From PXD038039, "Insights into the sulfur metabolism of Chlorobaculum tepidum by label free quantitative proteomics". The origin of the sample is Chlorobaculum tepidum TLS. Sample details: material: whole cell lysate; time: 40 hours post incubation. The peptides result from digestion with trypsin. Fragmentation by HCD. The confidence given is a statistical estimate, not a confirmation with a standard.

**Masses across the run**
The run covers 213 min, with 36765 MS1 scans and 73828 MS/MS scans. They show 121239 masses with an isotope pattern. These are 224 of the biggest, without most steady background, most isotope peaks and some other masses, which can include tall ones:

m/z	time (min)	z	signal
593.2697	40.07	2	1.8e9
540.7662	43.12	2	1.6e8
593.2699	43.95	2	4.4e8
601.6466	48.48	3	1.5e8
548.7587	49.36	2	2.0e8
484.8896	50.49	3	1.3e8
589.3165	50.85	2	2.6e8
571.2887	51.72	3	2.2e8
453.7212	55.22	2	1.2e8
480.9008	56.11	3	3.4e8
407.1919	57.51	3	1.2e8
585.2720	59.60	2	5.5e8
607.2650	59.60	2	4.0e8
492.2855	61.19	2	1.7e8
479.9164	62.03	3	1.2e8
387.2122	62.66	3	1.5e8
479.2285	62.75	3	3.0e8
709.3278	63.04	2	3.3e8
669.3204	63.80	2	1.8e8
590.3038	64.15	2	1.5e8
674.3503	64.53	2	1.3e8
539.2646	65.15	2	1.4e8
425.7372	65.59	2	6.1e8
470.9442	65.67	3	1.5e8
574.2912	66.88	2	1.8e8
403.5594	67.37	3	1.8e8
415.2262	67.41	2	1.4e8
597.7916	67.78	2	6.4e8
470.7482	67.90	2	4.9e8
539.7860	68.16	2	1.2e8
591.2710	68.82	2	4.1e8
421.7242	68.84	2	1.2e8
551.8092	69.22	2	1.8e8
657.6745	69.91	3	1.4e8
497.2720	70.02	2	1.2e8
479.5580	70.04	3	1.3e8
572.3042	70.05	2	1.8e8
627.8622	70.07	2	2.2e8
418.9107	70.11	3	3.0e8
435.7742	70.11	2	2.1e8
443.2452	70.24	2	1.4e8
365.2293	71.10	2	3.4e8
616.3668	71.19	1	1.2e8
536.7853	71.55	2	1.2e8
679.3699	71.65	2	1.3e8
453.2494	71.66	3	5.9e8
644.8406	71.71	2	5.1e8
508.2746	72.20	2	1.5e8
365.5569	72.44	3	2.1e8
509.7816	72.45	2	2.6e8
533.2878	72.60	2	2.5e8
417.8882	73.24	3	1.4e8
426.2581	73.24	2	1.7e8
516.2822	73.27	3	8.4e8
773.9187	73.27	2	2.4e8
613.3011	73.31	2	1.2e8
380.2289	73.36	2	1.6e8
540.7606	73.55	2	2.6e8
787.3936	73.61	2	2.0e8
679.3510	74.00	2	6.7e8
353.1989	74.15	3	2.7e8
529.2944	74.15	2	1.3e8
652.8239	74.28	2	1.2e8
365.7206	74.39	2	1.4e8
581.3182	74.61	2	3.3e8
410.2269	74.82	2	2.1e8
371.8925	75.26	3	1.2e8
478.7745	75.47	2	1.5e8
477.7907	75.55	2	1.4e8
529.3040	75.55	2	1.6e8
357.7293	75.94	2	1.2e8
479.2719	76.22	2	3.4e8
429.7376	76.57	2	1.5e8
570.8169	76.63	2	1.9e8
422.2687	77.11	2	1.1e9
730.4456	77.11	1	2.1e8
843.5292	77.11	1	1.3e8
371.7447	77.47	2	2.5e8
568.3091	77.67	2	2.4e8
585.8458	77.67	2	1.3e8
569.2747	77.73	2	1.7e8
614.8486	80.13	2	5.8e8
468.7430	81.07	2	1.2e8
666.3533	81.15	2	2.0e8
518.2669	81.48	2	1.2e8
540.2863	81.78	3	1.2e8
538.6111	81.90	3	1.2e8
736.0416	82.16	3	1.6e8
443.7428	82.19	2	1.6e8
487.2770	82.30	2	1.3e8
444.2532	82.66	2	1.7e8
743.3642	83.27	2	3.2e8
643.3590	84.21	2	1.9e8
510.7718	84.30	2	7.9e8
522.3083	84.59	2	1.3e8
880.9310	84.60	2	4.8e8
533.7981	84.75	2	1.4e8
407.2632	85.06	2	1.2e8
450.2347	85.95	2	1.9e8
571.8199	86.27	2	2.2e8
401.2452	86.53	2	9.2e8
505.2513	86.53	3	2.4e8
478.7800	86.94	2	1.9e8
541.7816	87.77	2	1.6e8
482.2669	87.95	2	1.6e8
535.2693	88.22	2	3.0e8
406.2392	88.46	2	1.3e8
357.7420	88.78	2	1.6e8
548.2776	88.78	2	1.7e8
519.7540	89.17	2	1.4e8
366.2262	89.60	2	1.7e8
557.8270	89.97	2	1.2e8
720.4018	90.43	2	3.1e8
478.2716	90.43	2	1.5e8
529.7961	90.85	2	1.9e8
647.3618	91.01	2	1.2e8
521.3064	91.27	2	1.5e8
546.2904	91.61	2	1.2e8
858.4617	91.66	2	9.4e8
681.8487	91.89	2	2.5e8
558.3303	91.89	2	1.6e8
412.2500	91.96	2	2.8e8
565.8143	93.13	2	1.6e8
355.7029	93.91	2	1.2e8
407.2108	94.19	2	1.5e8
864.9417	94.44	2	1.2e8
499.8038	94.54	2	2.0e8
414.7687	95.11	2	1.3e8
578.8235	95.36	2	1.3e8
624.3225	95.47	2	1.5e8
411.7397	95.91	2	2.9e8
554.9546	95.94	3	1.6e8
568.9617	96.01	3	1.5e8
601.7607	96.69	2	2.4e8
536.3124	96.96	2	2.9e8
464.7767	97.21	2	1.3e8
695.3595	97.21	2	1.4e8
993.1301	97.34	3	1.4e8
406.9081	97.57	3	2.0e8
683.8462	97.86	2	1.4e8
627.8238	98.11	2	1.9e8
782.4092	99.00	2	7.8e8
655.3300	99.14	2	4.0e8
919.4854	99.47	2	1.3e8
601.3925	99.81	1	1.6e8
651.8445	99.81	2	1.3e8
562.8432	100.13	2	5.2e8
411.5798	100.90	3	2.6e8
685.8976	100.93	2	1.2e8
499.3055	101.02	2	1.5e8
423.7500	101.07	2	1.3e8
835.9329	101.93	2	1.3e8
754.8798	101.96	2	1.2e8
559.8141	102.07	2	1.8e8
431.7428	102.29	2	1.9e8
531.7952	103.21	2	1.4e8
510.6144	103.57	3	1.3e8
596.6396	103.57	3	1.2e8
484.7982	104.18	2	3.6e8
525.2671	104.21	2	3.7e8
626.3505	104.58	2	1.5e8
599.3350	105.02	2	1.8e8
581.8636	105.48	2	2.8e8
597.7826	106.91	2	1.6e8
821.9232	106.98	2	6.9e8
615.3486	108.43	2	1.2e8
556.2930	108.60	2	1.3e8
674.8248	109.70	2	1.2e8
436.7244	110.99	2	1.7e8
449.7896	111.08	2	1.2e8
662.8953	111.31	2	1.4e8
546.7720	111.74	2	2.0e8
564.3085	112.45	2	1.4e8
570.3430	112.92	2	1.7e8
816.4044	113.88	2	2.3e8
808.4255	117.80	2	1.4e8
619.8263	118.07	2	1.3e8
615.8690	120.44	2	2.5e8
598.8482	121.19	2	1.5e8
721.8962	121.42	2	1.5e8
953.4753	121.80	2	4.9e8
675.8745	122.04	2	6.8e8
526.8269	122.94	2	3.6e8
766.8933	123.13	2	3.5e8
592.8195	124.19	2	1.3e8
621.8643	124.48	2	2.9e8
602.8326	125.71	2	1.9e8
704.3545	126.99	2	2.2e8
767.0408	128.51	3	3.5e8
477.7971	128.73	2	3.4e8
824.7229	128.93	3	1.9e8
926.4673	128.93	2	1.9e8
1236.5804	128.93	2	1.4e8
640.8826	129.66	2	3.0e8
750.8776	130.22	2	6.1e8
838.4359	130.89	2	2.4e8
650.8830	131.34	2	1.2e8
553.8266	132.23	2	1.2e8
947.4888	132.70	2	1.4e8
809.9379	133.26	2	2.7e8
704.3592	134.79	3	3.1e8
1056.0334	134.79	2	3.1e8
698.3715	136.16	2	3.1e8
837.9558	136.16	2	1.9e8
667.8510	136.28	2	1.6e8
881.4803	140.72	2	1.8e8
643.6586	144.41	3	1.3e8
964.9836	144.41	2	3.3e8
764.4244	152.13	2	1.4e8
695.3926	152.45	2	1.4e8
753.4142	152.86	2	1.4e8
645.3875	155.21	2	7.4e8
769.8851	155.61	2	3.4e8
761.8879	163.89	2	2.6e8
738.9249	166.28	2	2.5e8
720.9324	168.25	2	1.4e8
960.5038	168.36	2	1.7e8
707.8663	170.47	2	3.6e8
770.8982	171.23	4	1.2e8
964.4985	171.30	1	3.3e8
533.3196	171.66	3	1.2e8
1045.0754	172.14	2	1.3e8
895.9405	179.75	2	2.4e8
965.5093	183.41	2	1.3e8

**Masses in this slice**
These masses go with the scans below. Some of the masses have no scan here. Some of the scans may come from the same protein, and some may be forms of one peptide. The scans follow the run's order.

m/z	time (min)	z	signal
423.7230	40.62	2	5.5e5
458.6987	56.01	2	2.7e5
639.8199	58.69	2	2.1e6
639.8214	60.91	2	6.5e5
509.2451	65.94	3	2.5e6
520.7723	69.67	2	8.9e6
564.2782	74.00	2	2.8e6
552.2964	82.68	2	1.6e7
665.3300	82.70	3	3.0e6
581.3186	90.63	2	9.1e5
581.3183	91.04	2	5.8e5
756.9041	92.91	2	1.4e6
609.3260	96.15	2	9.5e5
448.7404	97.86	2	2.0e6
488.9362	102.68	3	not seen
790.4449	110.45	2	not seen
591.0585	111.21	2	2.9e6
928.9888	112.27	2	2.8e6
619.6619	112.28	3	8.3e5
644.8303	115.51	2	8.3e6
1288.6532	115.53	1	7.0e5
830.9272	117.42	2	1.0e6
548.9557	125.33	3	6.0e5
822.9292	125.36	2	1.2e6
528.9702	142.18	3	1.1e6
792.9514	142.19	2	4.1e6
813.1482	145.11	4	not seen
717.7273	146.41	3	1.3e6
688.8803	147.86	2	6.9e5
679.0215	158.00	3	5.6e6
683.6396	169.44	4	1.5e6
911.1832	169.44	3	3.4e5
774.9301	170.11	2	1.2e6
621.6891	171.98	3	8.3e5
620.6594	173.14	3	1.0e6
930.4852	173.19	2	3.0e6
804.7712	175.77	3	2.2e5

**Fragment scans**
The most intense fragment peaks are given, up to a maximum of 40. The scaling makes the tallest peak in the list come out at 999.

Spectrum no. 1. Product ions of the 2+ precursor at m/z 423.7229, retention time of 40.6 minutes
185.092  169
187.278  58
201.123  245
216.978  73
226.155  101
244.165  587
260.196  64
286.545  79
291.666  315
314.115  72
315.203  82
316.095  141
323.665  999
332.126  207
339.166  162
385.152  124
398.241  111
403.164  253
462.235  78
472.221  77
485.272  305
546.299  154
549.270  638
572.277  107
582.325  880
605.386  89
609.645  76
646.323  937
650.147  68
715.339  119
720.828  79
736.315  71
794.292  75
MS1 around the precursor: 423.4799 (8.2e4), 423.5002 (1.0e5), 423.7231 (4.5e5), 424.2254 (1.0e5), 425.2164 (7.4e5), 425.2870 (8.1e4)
Possible sequences: {"SLPSM[Oxidation]APK": 0.99}
Identified fragments:
  323.67 y6^2
  646.32 y6
  582.33 y6-CH4SO
  549.27 y5
  244.17 y2
  291.67 y6-CH4SO^2
  485.27 y5-CH4SO
  403.16 internal-PSM[Oxidation]A
  201.12 b2
  332.13 internal-PSM[Oxidation]
  185.09 internal-PS
  398.24 y4-CH4SO
  226.16 y2-H2O
  315.20 y3
  462.24 y4
  314.12 internal-PSM[Oxidation]-H2O

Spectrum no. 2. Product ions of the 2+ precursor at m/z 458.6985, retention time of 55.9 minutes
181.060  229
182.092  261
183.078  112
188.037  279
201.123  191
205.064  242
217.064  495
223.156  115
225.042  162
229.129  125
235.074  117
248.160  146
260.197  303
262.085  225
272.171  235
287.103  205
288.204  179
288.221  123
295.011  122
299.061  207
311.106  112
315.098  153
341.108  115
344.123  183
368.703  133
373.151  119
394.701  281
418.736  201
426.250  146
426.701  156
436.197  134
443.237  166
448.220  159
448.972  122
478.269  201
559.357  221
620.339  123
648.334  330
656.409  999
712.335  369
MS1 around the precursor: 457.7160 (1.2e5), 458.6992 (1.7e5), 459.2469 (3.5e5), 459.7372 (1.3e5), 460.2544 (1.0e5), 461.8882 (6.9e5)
Possible sequences: unidentified

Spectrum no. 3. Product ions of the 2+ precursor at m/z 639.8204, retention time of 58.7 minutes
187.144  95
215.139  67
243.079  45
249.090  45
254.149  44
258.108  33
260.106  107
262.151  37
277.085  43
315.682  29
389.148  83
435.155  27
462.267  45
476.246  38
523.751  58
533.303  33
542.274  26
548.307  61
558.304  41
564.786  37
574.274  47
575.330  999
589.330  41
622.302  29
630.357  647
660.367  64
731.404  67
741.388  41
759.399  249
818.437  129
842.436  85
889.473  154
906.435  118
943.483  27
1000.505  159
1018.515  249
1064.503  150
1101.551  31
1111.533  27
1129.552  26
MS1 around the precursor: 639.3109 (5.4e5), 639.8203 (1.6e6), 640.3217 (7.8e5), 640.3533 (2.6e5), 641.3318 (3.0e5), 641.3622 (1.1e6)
Possible sequences: {"LTGTM[Oxidation]EPASLSR": 0.99}
Identified fragments:
  630.36 y6
  759.40 y7
  1000.51 y10-CH4SO
  1064.50 y10
  906.44 y8
  187.14 a2
  842.44 y8-CH4SO
  215.14 b2
  523.75 y10-H2O^2
  574.27 y11-H2O^2
  462.27 y4
  254.15 b3-H2O
  741.39 y7-H2O
  262.15 y2
  533.30 y5
  1101.55 y11-CH4SO
  315.68 y6^2
  943.48 y9-CH4SO
  435.16 internal-GTM[Oxidation]E

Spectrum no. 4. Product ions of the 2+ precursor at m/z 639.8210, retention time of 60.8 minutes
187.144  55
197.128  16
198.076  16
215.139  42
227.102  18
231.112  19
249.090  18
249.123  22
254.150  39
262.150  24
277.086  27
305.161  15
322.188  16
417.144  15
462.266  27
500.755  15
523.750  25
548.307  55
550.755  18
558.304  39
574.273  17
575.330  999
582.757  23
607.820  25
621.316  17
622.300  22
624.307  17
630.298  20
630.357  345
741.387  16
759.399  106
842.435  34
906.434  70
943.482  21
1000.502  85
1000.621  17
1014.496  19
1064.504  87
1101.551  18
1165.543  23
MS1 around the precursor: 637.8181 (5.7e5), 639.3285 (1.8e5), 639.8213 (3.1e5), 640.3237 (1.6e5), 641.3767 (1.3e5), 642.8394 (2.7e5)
Same precursor as scan 3, but 2 min later. The peaks in common include scan 3's b2, y2, y4, y6, y7, y8 and y10.
Possible sequences: {"LTGTM[Oxidation]EPASLSR": 0.99}
Identified fragments:
  630.36 y6
  759.40 y7
  1064.50 y10
  1000.50 y10-CH4SO
  906.43 y8
  187.14 a2
  215.14 b2
  254.15 b3-H2O
  842.44 y8-CH4SO
  462.27 y4
  523.75 y10-H2O^2
  607.82 precursor-CH4SO^2
  262.15 y2
  1165.54 y11
  943.48 y9-CH4SO
  1101.55 y11-CH4SO
  574.27 y11-H2O^2
  197.13 b2-H2O
  741.39 y7-H2O

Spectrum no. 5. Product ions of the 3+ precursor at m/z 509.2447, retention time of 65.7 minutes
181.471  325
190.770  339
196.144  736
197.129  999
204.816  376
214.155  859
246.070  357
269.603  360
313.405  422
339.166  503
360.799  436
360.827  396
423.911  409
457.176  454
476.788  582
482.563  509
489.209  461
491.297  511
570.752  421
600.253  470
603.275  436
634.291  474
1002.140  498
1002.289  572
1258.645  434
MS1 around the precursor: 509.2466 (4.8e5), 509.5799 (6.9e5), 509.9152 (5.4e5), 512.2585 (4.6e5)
Possible sequences: no peptide assigned

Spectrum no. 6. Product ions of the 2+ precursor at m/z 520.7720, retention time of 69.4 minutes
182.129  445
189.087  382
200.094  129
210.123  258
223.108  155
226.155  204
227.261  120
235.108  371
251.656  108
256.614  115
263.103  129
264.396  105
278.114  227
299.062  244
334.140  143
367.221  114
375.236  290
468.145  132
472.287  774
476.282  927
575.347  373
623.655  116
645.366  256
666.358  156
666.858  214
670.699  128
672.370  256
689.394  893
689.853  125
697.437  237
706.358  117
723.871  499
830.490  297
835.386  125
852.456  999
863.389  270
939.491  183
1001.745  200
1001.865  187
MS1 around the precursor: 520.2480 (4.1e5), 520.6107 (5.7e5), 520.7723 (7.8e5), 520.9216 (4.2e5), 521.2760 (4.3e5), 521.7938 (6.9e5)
Possible sequences: {"TSYNVTSLR": 0.99}
Identified fragments:
  852.46 y7
  476.28 y4
  689.39 y6
  189.09 b2
  575.35 y5
  375.24 y3
  672.37 y6-NH3
  278.11 internal-YN
  939.49 y8
  334.14 b3-H2O

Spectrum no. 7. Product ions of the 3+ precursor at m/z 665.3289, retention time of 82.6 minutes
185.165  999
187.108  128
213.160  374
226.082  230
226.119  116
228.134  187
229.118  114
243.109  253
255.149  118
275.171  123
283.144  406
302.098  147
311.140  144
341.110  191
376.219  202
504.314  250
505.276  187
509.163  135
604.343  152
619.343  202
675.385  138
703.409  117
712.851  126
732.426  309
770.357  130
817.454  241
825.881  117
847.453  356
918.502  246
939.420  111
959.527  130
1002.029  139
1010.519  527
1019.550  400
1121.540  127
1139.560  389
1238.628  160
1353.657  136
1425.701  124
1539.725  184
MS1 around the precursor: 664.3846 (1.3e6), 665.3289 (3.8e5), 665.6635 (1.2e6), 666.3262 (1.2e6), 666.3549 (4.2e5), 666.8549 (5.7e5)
Possible sequences: {"VLNQDADVEYDLDKTQK": 0.99}
Identified fragments:
  185.17 a2
  1010.52 y8
  1139.56 y9
  213.16 b2
  847.45 y7
  732.43 y6
  243.11 internal-NQ
  504.31 y4
  376.22 y3
  619.34 y5
  228.13 internal-LN
  1539.73 y13
  1238.63 y10
  302.10 internal-DAD
  1353.66 y11
  770.36 y13^2
  1121.54 y9-H2O
  712.85 y12^2
  275.17 y2
  825.88 y14-NH3^2
  229.12 internal-VE

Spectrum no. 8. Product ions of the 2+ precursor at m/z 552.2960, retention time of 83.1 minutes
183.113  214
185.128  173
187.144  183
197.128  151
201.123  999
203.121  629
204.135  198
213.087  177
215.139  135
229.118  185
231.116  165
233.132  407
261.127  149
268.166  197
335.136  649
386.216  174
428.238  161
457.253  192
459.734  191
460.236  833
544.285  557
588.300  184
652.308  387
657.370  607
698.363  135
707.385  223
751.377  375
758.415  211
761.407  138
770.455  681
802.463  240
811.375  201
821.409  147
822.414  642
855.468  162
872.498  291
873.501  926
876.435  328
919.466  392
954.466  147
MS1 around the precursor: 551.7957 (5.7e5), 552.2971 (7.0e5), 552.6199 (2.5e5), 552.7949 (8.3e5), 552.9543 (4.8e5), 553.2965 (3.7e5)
Possible sequences: {"LAPAVFQSDR": 0.90}
Identified fragments:
  460.24 y8^2
  822.41 y7
  919.47 y8
  652.31 y5
  751.38 y6
  268.17 internal-PAV
  185.13 b2

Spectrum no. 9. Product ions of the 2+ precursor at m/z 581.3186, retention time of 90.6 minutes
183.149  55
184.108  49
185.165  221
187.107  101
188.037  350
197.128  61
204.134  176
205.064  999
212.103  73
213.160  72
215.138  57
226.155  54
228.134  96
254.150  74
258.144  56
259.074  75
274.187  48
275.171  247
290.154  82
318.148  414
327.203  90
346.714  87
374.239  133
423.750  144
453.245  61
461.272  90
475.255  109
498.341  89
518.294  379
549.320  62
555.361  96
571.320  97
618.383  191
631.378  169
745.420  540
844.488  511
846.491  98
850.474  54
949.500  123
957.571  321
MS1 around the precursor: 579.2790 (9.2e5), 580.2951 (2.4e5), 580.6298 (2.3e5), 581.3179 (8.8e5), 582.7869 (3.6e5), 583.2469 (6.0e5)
Possible sequences: {"GM[Oxidation]IVNIGSVAGK": 0.99}
Identified fragments:
  205.06 b2
  745.42 y8
  844.49 y9
  318.15 b3
  518.29 y6
  957.57 y10
  275.17 y3
  185.17 internal-IV-CO
  204.13 y2
  631.38 y7
  374.24 y4
  187.11 y2-NH3
  228.13 internal-NI
  327.20 internal-IVN
  461.27 y5
  290.15 a3
  254.15 b3-CH4SO
  213.16 internal-IV
  549.32 precursor-CH4SO^2
  258.14 y3-NH3

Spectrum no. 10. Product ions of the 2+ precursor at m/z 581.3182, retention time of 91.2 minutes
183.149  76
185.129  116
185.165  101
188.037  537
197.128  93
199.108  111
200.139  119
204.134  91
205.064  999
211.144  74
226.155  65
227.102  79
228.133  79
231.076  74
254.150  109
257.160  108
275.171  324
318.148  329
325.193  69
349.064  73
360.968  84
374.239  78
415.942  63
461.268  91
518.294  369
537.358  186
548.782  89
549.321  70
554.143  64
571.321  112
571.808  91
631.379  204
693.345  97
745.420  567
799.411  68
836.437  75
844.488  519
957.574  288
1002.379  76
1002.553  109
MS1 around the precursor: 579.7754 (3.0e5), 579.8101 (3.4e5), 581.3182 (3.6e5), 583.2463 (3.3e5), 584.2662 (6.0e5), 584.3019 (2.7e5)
The same precursor as scan 9. The peaks in common include scan 9's y3, y4, y5, y6, y7, y8, y9 and y10.
Possible sequences: {"GM[Oxidation]IVNIGSVAGK": 0.99}
Identified fragments:
  205.06 b2
  745.42 y8
  844.49 y9
  518.29 y6
  318.15 b3
  275.17 y3
  957.57 y10
  631.38 y7
  200.14 internal-NI-CO
  254.15 b3-CH4SO
  257.16 y3-H2O
  204.13 y2
  461.27 y5
  228.13 internal-NI
  374.24 y4
  549.32 precursor-CH4SO^2

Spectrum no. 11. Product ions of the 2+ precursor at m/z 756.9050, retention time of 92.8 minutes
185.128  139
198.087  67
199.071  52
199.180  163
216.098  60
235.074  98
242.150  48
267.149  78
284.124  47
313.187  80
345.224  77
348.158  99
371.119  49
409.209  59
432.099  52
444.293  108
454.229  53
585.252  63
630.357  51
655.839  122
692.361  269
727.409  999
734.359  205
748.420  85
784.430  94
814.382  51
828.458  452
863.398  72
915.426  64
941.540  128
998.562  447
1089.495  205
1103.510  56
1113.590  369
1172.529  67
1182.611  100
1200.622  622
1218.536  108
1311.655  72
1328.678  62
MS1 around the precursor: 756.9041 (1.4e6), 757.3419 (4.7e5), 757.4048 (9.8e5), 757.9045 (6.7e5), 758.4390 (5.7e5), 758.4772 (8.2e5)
Possible sequences: {"ALQSN[Deamidated]GLTPGEVAVR": 0.99}
Identified fragments:
  727.41 y7
  1200.62 y12
  828.46 y8
  998.56 y10
  1113.59 y11
  185.13 b2
  941.54 y9
  655.84 y13-H2O^2
  444.29 y4
  1182.61 y12-H2O
  313.19 b3
  345.22 y3
  1311.66 y13-NH3
  198.09 internal-QS-H2O
  1328.68 y13
  216.10 internal-QS
  454.23 internal-PGEVA
  630.36 y6
  242.15 internal-LQ
  284.12 internal-PGE

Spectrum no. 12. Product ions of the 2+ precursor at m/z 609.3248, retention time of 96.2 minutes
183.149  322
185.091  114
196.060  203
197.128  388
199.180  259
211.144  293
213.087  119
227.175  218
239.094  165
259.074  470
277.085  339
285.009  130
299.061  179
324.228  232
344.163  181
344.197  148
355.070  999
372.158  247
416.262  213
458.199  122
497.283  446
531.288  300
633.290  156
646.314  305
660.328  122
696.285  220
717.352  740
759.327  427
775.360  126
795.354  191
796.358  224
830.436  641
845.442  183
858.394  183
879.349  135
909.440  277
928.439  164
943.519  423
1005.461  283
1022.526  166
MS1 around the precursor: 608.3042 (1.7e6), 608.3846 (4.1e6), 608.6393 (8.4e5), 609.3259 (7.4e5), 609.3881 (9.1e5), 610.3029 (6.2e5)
Possible sequences: {"VPLLVSADM[Oxidation]EK": 0.90}
Identified fragments:
  197.13 b2
  696.29 y6
  795.35 y7
Looks chimeric with: EM[Oxidation]ILADDIAGR, 2+, precursor 610.30. Ions: b2 277.09, y4 416.26, y5 531.29, y6 646.31, y7 717.35, y8 830.44, y9 943.52

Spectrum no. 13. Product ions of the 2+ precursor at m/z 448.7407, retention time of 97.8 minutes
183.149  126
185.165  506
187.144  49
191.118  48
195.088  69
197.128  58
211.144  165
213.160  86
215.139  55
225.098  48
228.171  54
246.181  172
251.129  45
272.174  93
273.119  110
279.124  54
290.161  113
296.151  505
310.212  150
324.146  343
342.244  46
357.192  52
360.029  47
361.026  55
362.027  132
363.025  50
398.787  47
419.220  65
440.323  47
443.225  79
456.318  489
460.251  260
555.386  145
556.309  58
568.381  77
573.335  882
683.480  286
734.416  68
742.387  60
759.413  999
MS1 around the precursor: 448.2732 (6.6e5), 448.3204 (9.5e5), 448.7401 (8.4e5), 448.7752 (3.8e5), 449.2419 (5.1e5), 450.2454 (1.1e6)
Possible sequences: {"HWLGLDR": 0.99}
Identified fragments:
  759.41 y6
  573.34 y5
  296.15 a2
  324.15 b2
  460.25 y4
  273.12 y2-NH3
  443.23 y4-NH3
  419.22 b3-H2O
  742.39 y6-NH3
  556.31 y5-NH3
  357.19 internal-WLG

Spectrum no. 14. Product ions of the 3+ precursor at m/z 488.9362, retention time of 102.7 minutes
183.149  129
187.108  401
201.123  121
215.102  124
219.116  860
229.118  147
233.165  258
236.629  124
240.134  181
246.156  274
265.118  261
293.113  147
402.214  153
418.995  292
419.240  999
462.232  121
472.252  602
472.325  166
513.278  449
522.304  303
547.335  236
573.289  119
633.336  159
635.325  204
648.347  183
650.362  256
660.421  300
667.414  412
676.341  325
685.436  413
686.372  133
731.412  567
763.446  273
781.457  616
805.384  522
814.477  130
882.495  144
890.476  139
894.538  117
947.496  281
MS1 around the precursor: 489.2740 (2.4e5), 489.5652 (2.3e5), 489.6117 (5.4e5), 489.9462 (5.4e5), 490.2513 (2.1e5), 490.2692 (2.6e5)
Possible sequences: {"RLENYELKPFR": 0.99}
Identified fragments:
  419.24 y3
  805.38 b6
  513.28 b4
  676.34 b5
  660.42 y5
  547.34 y4
  648.35 a5
  402.21 y3-NH3
Looks chimeric with: IDESKLPVLPEAR, 3+, precursor 489.61. Ions: b2 229.12, y2 246.16, y4 472.25, b5 573.29, b6 686.37, y7 781.46, b8 882.50, y8 894.54

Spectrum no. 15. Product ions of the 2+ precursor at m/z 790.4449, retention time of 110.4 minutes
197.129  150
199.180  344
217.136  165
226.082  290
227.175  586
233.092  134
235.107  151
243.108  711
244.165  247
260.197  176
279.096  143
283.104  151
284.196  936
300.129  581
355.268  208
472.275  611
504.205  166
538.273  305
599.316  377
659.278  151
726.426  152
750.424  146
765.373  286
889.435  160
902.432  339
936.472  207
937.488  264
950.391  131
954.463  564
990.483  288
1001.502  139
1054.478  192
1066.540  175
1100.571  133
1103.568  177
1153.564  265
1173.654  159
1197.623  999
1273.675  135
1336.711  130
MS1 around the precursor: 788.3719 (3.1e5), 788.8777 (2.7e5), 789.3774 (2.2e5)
Possible sequences: {"LLGVPVVHTEQYPK": 0.99}
Identified fragments:
  1197.62 y10
  284.20 b3
  227.18 b2
  599.32 y10^2
  199.18 a2
  902.43 y7
  765.37 y6
  244.17 y2
  1173.65 b11
  197.13 internal-VP
  1001.50 y8
  1100.57 y9
  1336.71 b12

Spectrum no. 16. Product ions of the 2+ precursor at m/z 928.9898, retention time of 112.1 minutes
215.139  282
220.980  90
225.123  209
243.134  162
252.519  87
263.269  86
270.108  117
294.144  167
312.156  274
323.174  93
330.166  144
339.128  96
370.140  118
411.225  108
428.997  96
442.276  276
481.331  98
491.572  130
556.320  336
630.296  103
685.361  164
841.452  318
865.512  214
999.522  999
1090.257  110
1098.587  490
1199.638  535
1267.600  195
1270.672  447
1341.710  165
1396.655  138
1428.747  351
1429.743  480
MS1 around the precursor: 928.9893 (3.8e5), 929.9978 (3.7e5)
Possible sequences: {"ELSVSAATVASGVENPAVR": 0.99}
Identified fragments:
  999.52 y10
  1199.64 y12
  1098.59 y11
  1429.74 y15 isotope
  1270.67 y13
  1428.75 y15
  556.32 y5
  841.45 y8
  215.14 a2
  442.28 y4
  312.16 b3-H2O
  225.12 b2-H2O
  1341.71 y14
  685.36 y6
  243.13 b2
  330.17 b3
  411.23 b4-H2O

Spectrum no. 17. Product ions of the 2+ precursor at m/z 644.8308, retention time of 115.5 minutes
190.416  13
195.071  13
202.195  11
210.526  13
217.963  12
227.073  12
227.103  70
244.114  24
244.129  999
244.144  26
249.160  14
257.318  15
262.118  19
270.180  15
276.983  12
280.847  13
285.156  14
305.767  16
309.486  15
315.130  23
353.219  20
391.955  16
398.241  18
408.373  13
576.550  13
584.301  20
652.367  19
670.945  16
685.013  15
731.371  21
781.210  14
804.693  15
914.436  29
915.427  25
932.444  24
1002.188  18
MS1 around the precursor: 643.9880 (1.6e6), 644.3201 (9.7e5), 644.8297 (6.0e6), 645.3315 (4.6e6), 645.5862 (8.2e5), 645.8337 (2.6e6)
Possible sequences: {"LGVQGEFNSLPQ": 0.99}
Identified fragments:
  244.13 y2
  227.10 y2-NH3
  914.44 b9-H2O
  915.43 b9-NH3
  932.44 b9
  315.13 internal-QGE
  731.37 b7
  584.30 b6
  262.12 internal-FN
  398.24 b4
  270.18 b3
  285.16 internal-GVQ

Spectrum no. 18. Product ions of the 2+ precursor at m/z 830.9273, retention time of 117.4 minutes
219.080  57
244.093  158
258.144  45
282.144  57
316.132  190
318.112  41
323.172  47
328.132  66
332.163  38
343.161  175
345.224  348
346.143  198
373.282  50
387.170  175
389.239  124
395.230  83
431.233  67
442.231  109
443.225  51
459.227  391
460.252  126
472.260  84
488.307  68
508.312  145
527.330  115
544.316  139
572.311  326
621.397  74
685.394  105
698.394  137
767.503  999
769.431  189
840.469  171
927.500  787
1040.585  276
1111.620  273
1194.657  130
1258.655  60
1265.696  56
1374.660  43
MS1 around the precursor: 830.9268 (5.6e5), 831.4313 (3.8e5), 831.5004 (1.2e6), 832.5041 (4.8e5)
Possible sequences: {"FSPAM[Oxidation]AISAAGNPALAR": 0.99}
Identified fragments:
  927.50 y10
  1040.59 y11
  1111.62 y12
  316.13 internal-PAM[Oxidation]
  769.43 y8
  387.17 internal-PAM[Oxidation]A
  840.47 y9
  698.39 y7
  1194.66 y13-CH4SO
  527.33 y5
  1258.66 y13
  1265.70 y14-CH4SO
  332.16 b3

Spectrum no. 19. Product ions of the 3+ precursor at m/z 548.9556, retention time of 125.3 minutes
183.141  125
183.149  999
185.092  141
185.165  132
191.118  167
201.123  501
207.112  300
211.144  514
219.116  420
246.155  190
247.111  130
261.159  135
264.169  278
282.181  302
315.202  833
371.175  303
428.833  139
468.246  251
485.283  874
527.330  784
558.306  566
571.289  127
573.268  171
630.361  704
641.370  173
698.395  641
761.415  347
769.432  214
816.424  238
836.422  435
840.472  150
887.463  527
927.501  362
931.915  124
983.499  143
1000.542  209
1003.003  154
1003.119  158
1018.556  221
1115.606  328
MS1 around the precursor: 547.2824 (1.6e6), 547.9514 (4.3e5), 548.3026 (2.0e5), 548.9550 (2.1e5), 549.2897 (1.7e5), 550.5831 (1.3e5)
Compared with scan 18, the neutral mass is about 16.00 Da lighter. Recurring here: that scan's y5, y7, y8, y9 and y10.
Possible sequences: {"FSPAMAISAAGNPALAR": 0.90}
Identified fragments:
  527.33 y5
  698.40 y7
  927.50 y10
  371.18 internal-PAMA
  282.18 internal-PAL
  207.11 a2
  264.17 y5^2
  769.43 y8
  246.16 y2
  641.37 y6
  840.47 y9
  571.29 internal-PAMAIS

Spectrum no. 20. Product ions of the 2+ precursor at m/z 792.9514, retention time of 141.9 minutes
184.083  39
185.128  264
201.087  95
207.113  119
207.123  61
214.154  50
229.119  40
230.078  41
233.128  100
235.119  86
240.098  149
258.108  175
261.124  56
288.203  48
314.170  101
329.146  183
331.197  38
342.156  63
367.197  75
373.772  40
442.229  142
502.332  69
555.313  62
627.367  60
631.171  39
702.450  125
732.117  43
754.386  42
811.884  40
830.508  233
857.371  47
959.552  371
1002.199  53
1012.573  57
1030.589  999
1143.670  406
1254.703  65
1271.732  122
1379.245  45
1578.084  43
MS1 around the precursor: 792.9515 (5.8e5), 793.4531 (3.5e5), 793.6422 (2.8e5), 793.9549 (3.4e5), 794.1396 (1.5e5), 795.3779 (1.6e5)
Possible sequences: {"IAEQIAEQSLTLLR": 0.99}
Identified fragments:
  1030.59 y9
  1143.67 y10
  959.55 y8
  185.13 b2
  830.51 y7
  329.15 internal-AEQ
  258.11 internal-EQ
  240.10 internal-EQ-H2O
  442.23 b4
  702.45 y6
  1271.73 y11
  314.17 b3
  201.09 internal-AE
  502.33 y4
  1254.70 y11-NH3
  555.31 b5
  627.37 y11-H2O^2
  1012.57 y9-H2O
  288.20 y2

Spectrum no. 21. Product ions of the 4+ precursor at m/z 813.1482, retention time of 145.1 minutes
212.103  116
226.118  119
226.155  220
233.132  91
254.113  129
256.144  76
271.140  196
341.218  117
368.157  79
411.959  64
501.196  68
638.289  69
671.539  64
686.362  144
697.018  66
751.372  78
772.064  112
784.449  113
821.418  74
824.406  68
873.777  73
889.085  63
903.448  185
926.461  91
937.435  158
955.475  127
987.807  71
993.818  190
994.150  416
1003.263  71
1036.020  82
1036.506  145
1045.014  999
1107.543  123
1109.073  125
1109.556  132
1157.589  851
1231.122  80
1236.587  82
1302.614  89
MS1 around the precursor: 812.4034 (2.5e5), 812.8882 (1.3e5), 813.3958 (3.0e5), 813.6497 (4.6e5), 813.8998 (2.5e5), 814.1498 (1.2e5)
Possible sequences: {"NGVDSGTGTFPKPWSAQTVFSNREPWVER": 0.90}
Identified fragments:
  1045.01 y17^2
  1157.59 y19^2
  994.15 y26^3 isotope
  226.16 internal-PK
  271.14 b3
  993.82 y26^3
  903.45 y15^2
  1036.51 y17-NH3^2
  686.36 y5
  254.11 b3-NH3
  955.48 y25^3
  1109.07 y18^2
  772.06 y19^3
  926.46 y24^3
  1302.61 y10-NH3
  1036.02 y17-H2O^2
  1231.12 y20^2
  368.16 b4-H2O
  873.78 y22^3
  697.02 y17^3

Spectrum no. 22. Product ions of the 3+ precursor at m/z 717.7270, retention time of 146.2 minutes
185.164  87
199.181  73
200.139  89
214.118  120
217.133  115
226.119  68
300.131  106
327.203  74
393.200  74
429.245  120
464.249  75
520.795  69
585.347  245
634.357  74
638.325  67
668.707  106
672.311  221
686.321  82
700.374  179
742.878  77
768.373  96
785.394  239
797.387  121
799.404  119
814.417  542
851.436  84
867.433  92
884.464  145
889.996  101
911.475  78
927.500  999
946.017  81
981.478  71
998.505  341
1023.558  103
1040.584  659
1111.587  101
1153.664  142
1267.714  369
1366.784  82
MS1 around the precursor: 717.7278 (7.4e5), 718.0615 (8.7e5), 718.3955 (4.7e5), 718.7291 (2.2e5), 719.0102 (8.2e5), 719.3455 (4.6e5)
Possible sequences: {"FPQNGQLVNIILNDRPGQK": 0.98}
Identified fragments:
  927.50 y8
  1040.58 y9
  814.42 y7
  1267.71 y11
  998.51 b9
  585.35 y5
  785.39 b7
  672.31 b6
  700.37 y6
  884.46 b8
  1153.66 y10
  797.39 y7-NH3
  214.12 internal-VN
  429.25 y4
  217.13 a2
  668.71 y18^3
  300.13 internal-QNG
  1023.56 y9-NH3
  1111.59 b10
  890.00 y16^2
  768.37 b7-NH3
  867.43 b8-NH3
  1366.78 y12
  464.25 y8^2
  327.20 internal-LVN
  634.36 y11^2
  981.48 b9-NH3
  520.80 y9^2
  226.12 internal-PQ
  638.33 internal-PQNGQL

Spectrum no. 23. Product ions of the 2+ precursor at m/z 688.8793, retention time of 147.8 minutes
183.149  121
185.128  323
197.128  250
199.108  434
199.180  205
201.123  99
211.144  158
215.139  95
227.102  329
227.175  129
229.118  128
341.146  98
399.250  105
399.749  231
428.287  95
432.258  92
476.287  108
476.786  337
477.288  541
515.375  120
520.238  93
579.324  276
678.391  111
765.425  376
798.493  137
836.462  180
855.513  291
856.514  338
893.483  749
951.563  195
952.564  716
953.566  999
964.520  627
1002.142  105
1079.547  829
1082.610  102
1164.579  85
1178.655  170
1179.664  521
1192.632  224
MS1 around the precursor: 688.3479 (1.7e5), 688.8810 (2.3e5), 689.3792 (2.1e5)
Possible sequences: {"ALLDAGASVFGLSR": 0.99}
Identified fragments:
  1079.55 y11
  893.48 y9
  964.52 y10
  765.43 y7
  185.13 b2
  579.32 y5
  1192.63 y12
  836.46 y8
  678.39 y6
  432.26 y4

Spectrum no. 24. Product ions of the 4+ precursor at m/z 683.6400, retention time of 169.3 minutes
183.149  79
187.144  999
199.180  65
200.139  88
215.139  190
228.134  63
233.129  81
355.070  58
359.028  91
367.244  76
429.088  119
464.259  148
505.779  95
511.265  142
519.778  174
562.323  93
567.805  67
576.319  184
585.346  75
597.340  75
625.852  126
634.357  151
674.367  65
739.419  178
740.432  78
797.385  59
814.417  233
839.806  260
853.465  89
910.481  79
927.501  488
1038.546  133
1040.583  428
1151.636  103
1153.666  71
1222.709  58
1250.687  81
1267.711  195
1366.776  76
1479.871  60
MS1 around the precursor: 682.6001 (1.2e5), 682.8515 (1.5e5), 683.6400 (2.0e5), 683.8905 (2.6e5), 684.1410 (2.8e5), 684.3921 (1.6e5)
Compared with scan 22, the neutral mass is about 580.37 Da heavier. The peaks in common include that scan's y5, y7, y8, y9, y10, y11, y11^2 and y12.
Possible sequences: {"TIPLRFPQNGQLVNIILNDRPGQK": 0.90}
Identified fragments:
  187.14 a2
  927.50 y8
  1040.58 y9
  839.81 y22^3
  814.42 y7
  1267.71 y11
  215.14 b2
  739.42 internal-PLRFPQ
  634.36 y11^2
  625.85 y11-NH3^2
  200.14 internal-NI-CO
  1250.69 y11-NH3
  910.48 y8-NH3
  740.43 y13^2
  367.24 internal-PLR
  1366.78 y12
  585.35 y5
  1153.67 y10
  228.13 internal-NI
  1479.87 y13
  797.39 y7-NH3

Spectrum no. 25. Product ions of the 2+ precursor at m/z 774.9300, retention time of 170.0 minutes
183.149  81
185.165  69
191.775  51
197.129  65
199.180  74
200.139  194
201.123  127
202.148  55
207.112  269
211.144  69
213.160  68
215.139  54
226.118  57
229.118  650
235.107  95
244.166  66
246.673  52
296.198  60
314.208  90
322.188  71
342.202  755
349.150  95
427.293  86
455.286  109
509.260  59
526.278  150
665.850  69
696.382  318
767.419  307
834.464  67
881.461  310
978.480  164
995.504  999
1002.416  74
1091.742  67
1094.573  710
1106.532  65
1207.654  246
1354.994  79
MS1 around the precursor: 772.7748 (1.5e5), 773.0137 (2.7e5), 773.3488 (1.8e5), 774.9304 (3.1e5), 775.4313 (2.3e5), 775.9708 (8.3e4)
Possible sequences: {"IDLLVNNAGIGFFR": 0.99}
Identified fragments:
  995.50 y9
  342.20 b3
  1094.57 y10
  229.12 b2
  696.38 y6
  881.46 y8
  767.42 y7
  1207.65 y11
  978.48 y9-NH3
  526.28 y4
  201.12 a2
  455.29 b4
  314.21 a3
  427.29 a4
  322.19 y2
  185.17 internal-LV-CO
  213.16 internal-LV

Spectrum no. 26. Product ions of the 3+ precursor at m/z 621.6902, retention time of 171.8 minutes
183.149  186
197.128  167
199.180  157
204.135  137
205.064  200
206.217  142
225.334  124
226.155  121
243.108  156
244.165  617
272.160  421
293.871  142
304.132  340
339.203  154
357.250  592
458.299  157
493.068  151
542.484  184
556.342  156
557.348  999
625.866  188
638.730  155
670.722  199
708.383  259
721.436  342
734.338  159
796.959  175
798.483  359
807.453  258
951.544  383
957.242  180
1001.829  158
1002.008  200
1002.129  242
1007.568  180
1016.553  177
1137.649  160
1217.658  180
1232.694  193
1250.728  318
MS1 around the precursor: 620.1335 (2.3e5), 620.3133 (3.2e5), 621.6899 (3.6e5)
Possible sequences: {"SAIANGVLSVMVGHLAVPK": 0.90}
Identified fragments:
  244.17 y2
  272.16 b3
  951.54 y9
  721.44 y7
  1250.73 y12
  625.87 y12^2
  1137.65 y11
  243.11 internal-ANG
  226.16 y2-H2O

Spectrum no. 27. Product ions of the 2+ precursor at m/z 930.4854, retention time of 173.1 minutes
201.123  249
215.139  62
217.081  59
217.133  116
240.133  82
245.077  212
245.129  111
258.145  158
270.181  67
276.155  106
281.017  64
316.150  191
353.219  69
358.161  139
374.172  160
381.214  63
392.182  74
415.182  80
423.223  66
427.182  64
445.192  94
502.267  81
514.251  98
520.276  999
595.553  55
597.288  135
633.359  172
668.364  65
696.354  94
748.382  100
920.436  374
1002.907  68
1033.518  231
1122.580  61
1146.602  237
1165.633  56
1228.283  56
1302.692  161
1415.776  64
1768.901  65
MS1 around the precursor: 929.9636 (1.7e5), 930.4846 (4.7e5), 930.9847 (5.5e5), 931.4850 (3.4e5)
Possible sequences: {"TVDELGVLIGDDLPFEK": 0.99}
Identified fragments:
  520.28 y4
  920.44 y8
  201.12 b2
  1146.60 y10
  1033.52 y9
  245.08 internal-DE
  316.15 b3
  633.36 y5
  1302.69 y12
  374.17 internal-PFE
  258.15 y2-H2O
  358.16 internal-DEL
  597.29 b6-H2O
  217.13 internal-PF-CO
  245.13 internal-PF
  276.16 y2
  748.38 y6
  696.35 b7-H2O
  445.19 b4
  502.27 y4-H2O
  415.18 internal-DELG
  270.18 internal-LGV
  423.22 y3
  1415.78 y13
  427.18 b4-H2O
  217.08 internal-DE-CO

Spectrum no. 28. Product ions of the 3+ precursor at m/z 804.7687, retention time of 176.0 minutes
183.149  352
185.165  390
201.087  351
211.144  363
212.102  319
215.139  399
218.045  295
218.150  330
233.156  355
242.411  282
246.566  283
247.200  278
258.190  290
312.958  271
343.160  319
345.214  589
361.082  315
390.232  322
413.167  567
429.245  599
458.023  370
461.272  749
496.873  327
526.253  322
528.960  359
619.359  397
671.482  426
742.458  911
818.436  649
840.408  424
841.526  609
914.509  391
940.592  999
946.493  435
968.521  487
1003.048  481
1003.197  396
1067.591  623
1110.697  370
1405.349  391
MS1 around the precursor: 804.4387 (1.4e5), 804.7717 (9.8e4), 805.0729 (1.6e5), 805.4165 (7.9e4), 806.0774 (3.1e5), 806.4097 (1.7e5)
Possible sequences: {"IPLVNAMSAAVIDGLQSNGVAATAK as its M+1 isotope": 0.90}
Identified fragments:
  461.27 y5
  818.44 y9
  1067.59 b11
  968.52 b10
  946.49 y10
  211.14 b2
  183.15 a2
  218.15 y2
  390.23 y4

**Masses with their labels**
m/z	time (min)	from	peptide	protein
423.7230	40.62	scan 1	SLPSM[Oxidation]APK	nagA
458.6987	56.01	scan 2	unknown	-
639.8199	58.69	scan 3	LTGTM[Oxidation]EPASLSR	nagA
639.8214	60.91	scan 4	LTGTM[Oxidation]EPASLSR	nagA
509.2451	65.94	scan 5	unknown	-
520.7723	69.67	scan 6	TSYNVTSLR	nagA
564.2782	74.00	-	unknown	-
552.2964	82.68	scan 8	LAPAVFQSDR	Hydrolase, isochorismatase family (Q8KBV5)
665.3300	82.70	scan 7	VLNQDADVEYDLDKTQK	cpsG
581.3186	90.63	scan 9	GM[Oxidation]IVNIGSVAGK	Oxidoreductase, short-chain dehydrogenase/reductase family (Q8KAS0)
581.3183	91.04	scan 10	GM[Oxidation]IVNIGSVAGK	Oxidoreductase, short-chain dehydrogenase/reductase family (Q8KAS0)
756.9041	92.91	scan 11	ALQSN[Deamidated]GLTPGEVAVR	nagA
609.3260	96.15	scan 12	VPLLVSADM[Oxidation]EK	nagA
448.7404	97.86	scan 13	HWLGLDR	nagA
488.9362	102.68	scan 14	RLENYELKPFR	nagA
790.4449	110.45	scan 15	LLGVPVVHTEQYPK	Hydrolase, isochorismatase family (Q8KBV5)
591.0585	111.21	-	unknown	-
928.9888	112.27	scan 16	ELSVSAATVASGVENPAVR	cpsG
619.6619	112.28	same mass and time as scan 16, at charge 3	ELSVSAATVASGVENPAVR	cpsG
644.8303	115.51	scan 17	LGVQGEFNSLPQ	cpsG
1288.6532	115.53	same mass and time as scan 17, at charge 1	LGVQGEFNSLPQ	cpsG
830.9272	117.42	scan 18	FSPAM[Oxidation]AISAAGNPALAR	nagA
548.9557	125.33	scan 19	FSPAMAISAAGNPALAR	nagA
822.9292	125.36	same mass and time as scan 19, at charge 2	FSPAMAISAAGNPALAR	nagA
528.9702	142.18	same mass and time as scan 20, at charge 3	IAEQIAEQSLTLLR	nagA
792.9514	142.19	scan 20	IAEQIAEQSLTLLR	nagA
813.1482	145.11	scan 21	NGVDSGTGTFPKPWSAQTVFSNREPWVER	nagA
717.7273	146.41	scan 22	FPQNGQLVNIILNDRPGQK	nagA
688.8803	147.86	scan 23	ALLDAGASVFGLSR	Oxidoreductase, short-chain dehydrogenase/reductase family (Q8KAS0)
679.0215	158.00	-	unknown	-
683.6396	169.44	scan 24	TIPLRFPQNGQLVNIILNDRPGQK	nagA
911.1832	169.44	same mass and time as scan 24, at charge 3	TIPLRFPQNGQLVNIILNDRPGQK	nagA
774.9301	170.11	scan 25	IDLLVNNAGIGFFR	Oxidoreductase, short-chain dehydrogenase/reductase family (Q8KAS0)
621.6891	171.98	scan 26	SAIANGVLSVMVGHLAVPK	nagA
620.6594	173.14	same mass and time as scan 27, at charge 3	TVDELGVLIGDDLPFEK	Hydrolase, isochorismatase family (Q8KBV5)
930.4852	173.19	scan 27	TVDELGVLIGDDLPFEK	Hydrolase, isochorismatase family (Q8KBV5)
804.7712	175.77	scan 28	IPLVNAMSAAVIDGLQSNGVAATAK as its M+1 isotope	nagA

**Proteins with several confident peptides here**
- Scans 1, 3, 4, 6, 11, 12, 13, 14, 18, 19, 20, 21, 22, 24, 26 and 28: 14 peptides of beta-N-acetylhexosaminidase (nagA, Q8KAN2). These scans cover residues 3-31, 100-110, 122-138, 181-205, 230-271, 297-311, 359-365, 386-399, 404-427, 438-446 and 496-503 of its 564 residues.
- Scans 7, 16 and 17: 3 peptides of Cold shock-like protein CspG (cpsG, Q8KES2). These scans cover residues 42-58 and 67-97 of its 97 residues.
- Scans 8, 15 and 27: 3 peptides of Hydrolase, isochorismatase family (CT1677, Q8KBV5). These scans cover residues 18-27, 41-54 and 59-75 of its 181 residues.
- Scans 9, 10, 23 and 25: 3 peptides of Oxidoreductase, short-chain dehydrogenase/reductase family (CT2085, Q8KAS0). These scans cover residues 24-37, 74-87 and 125-136 of its 223 residues.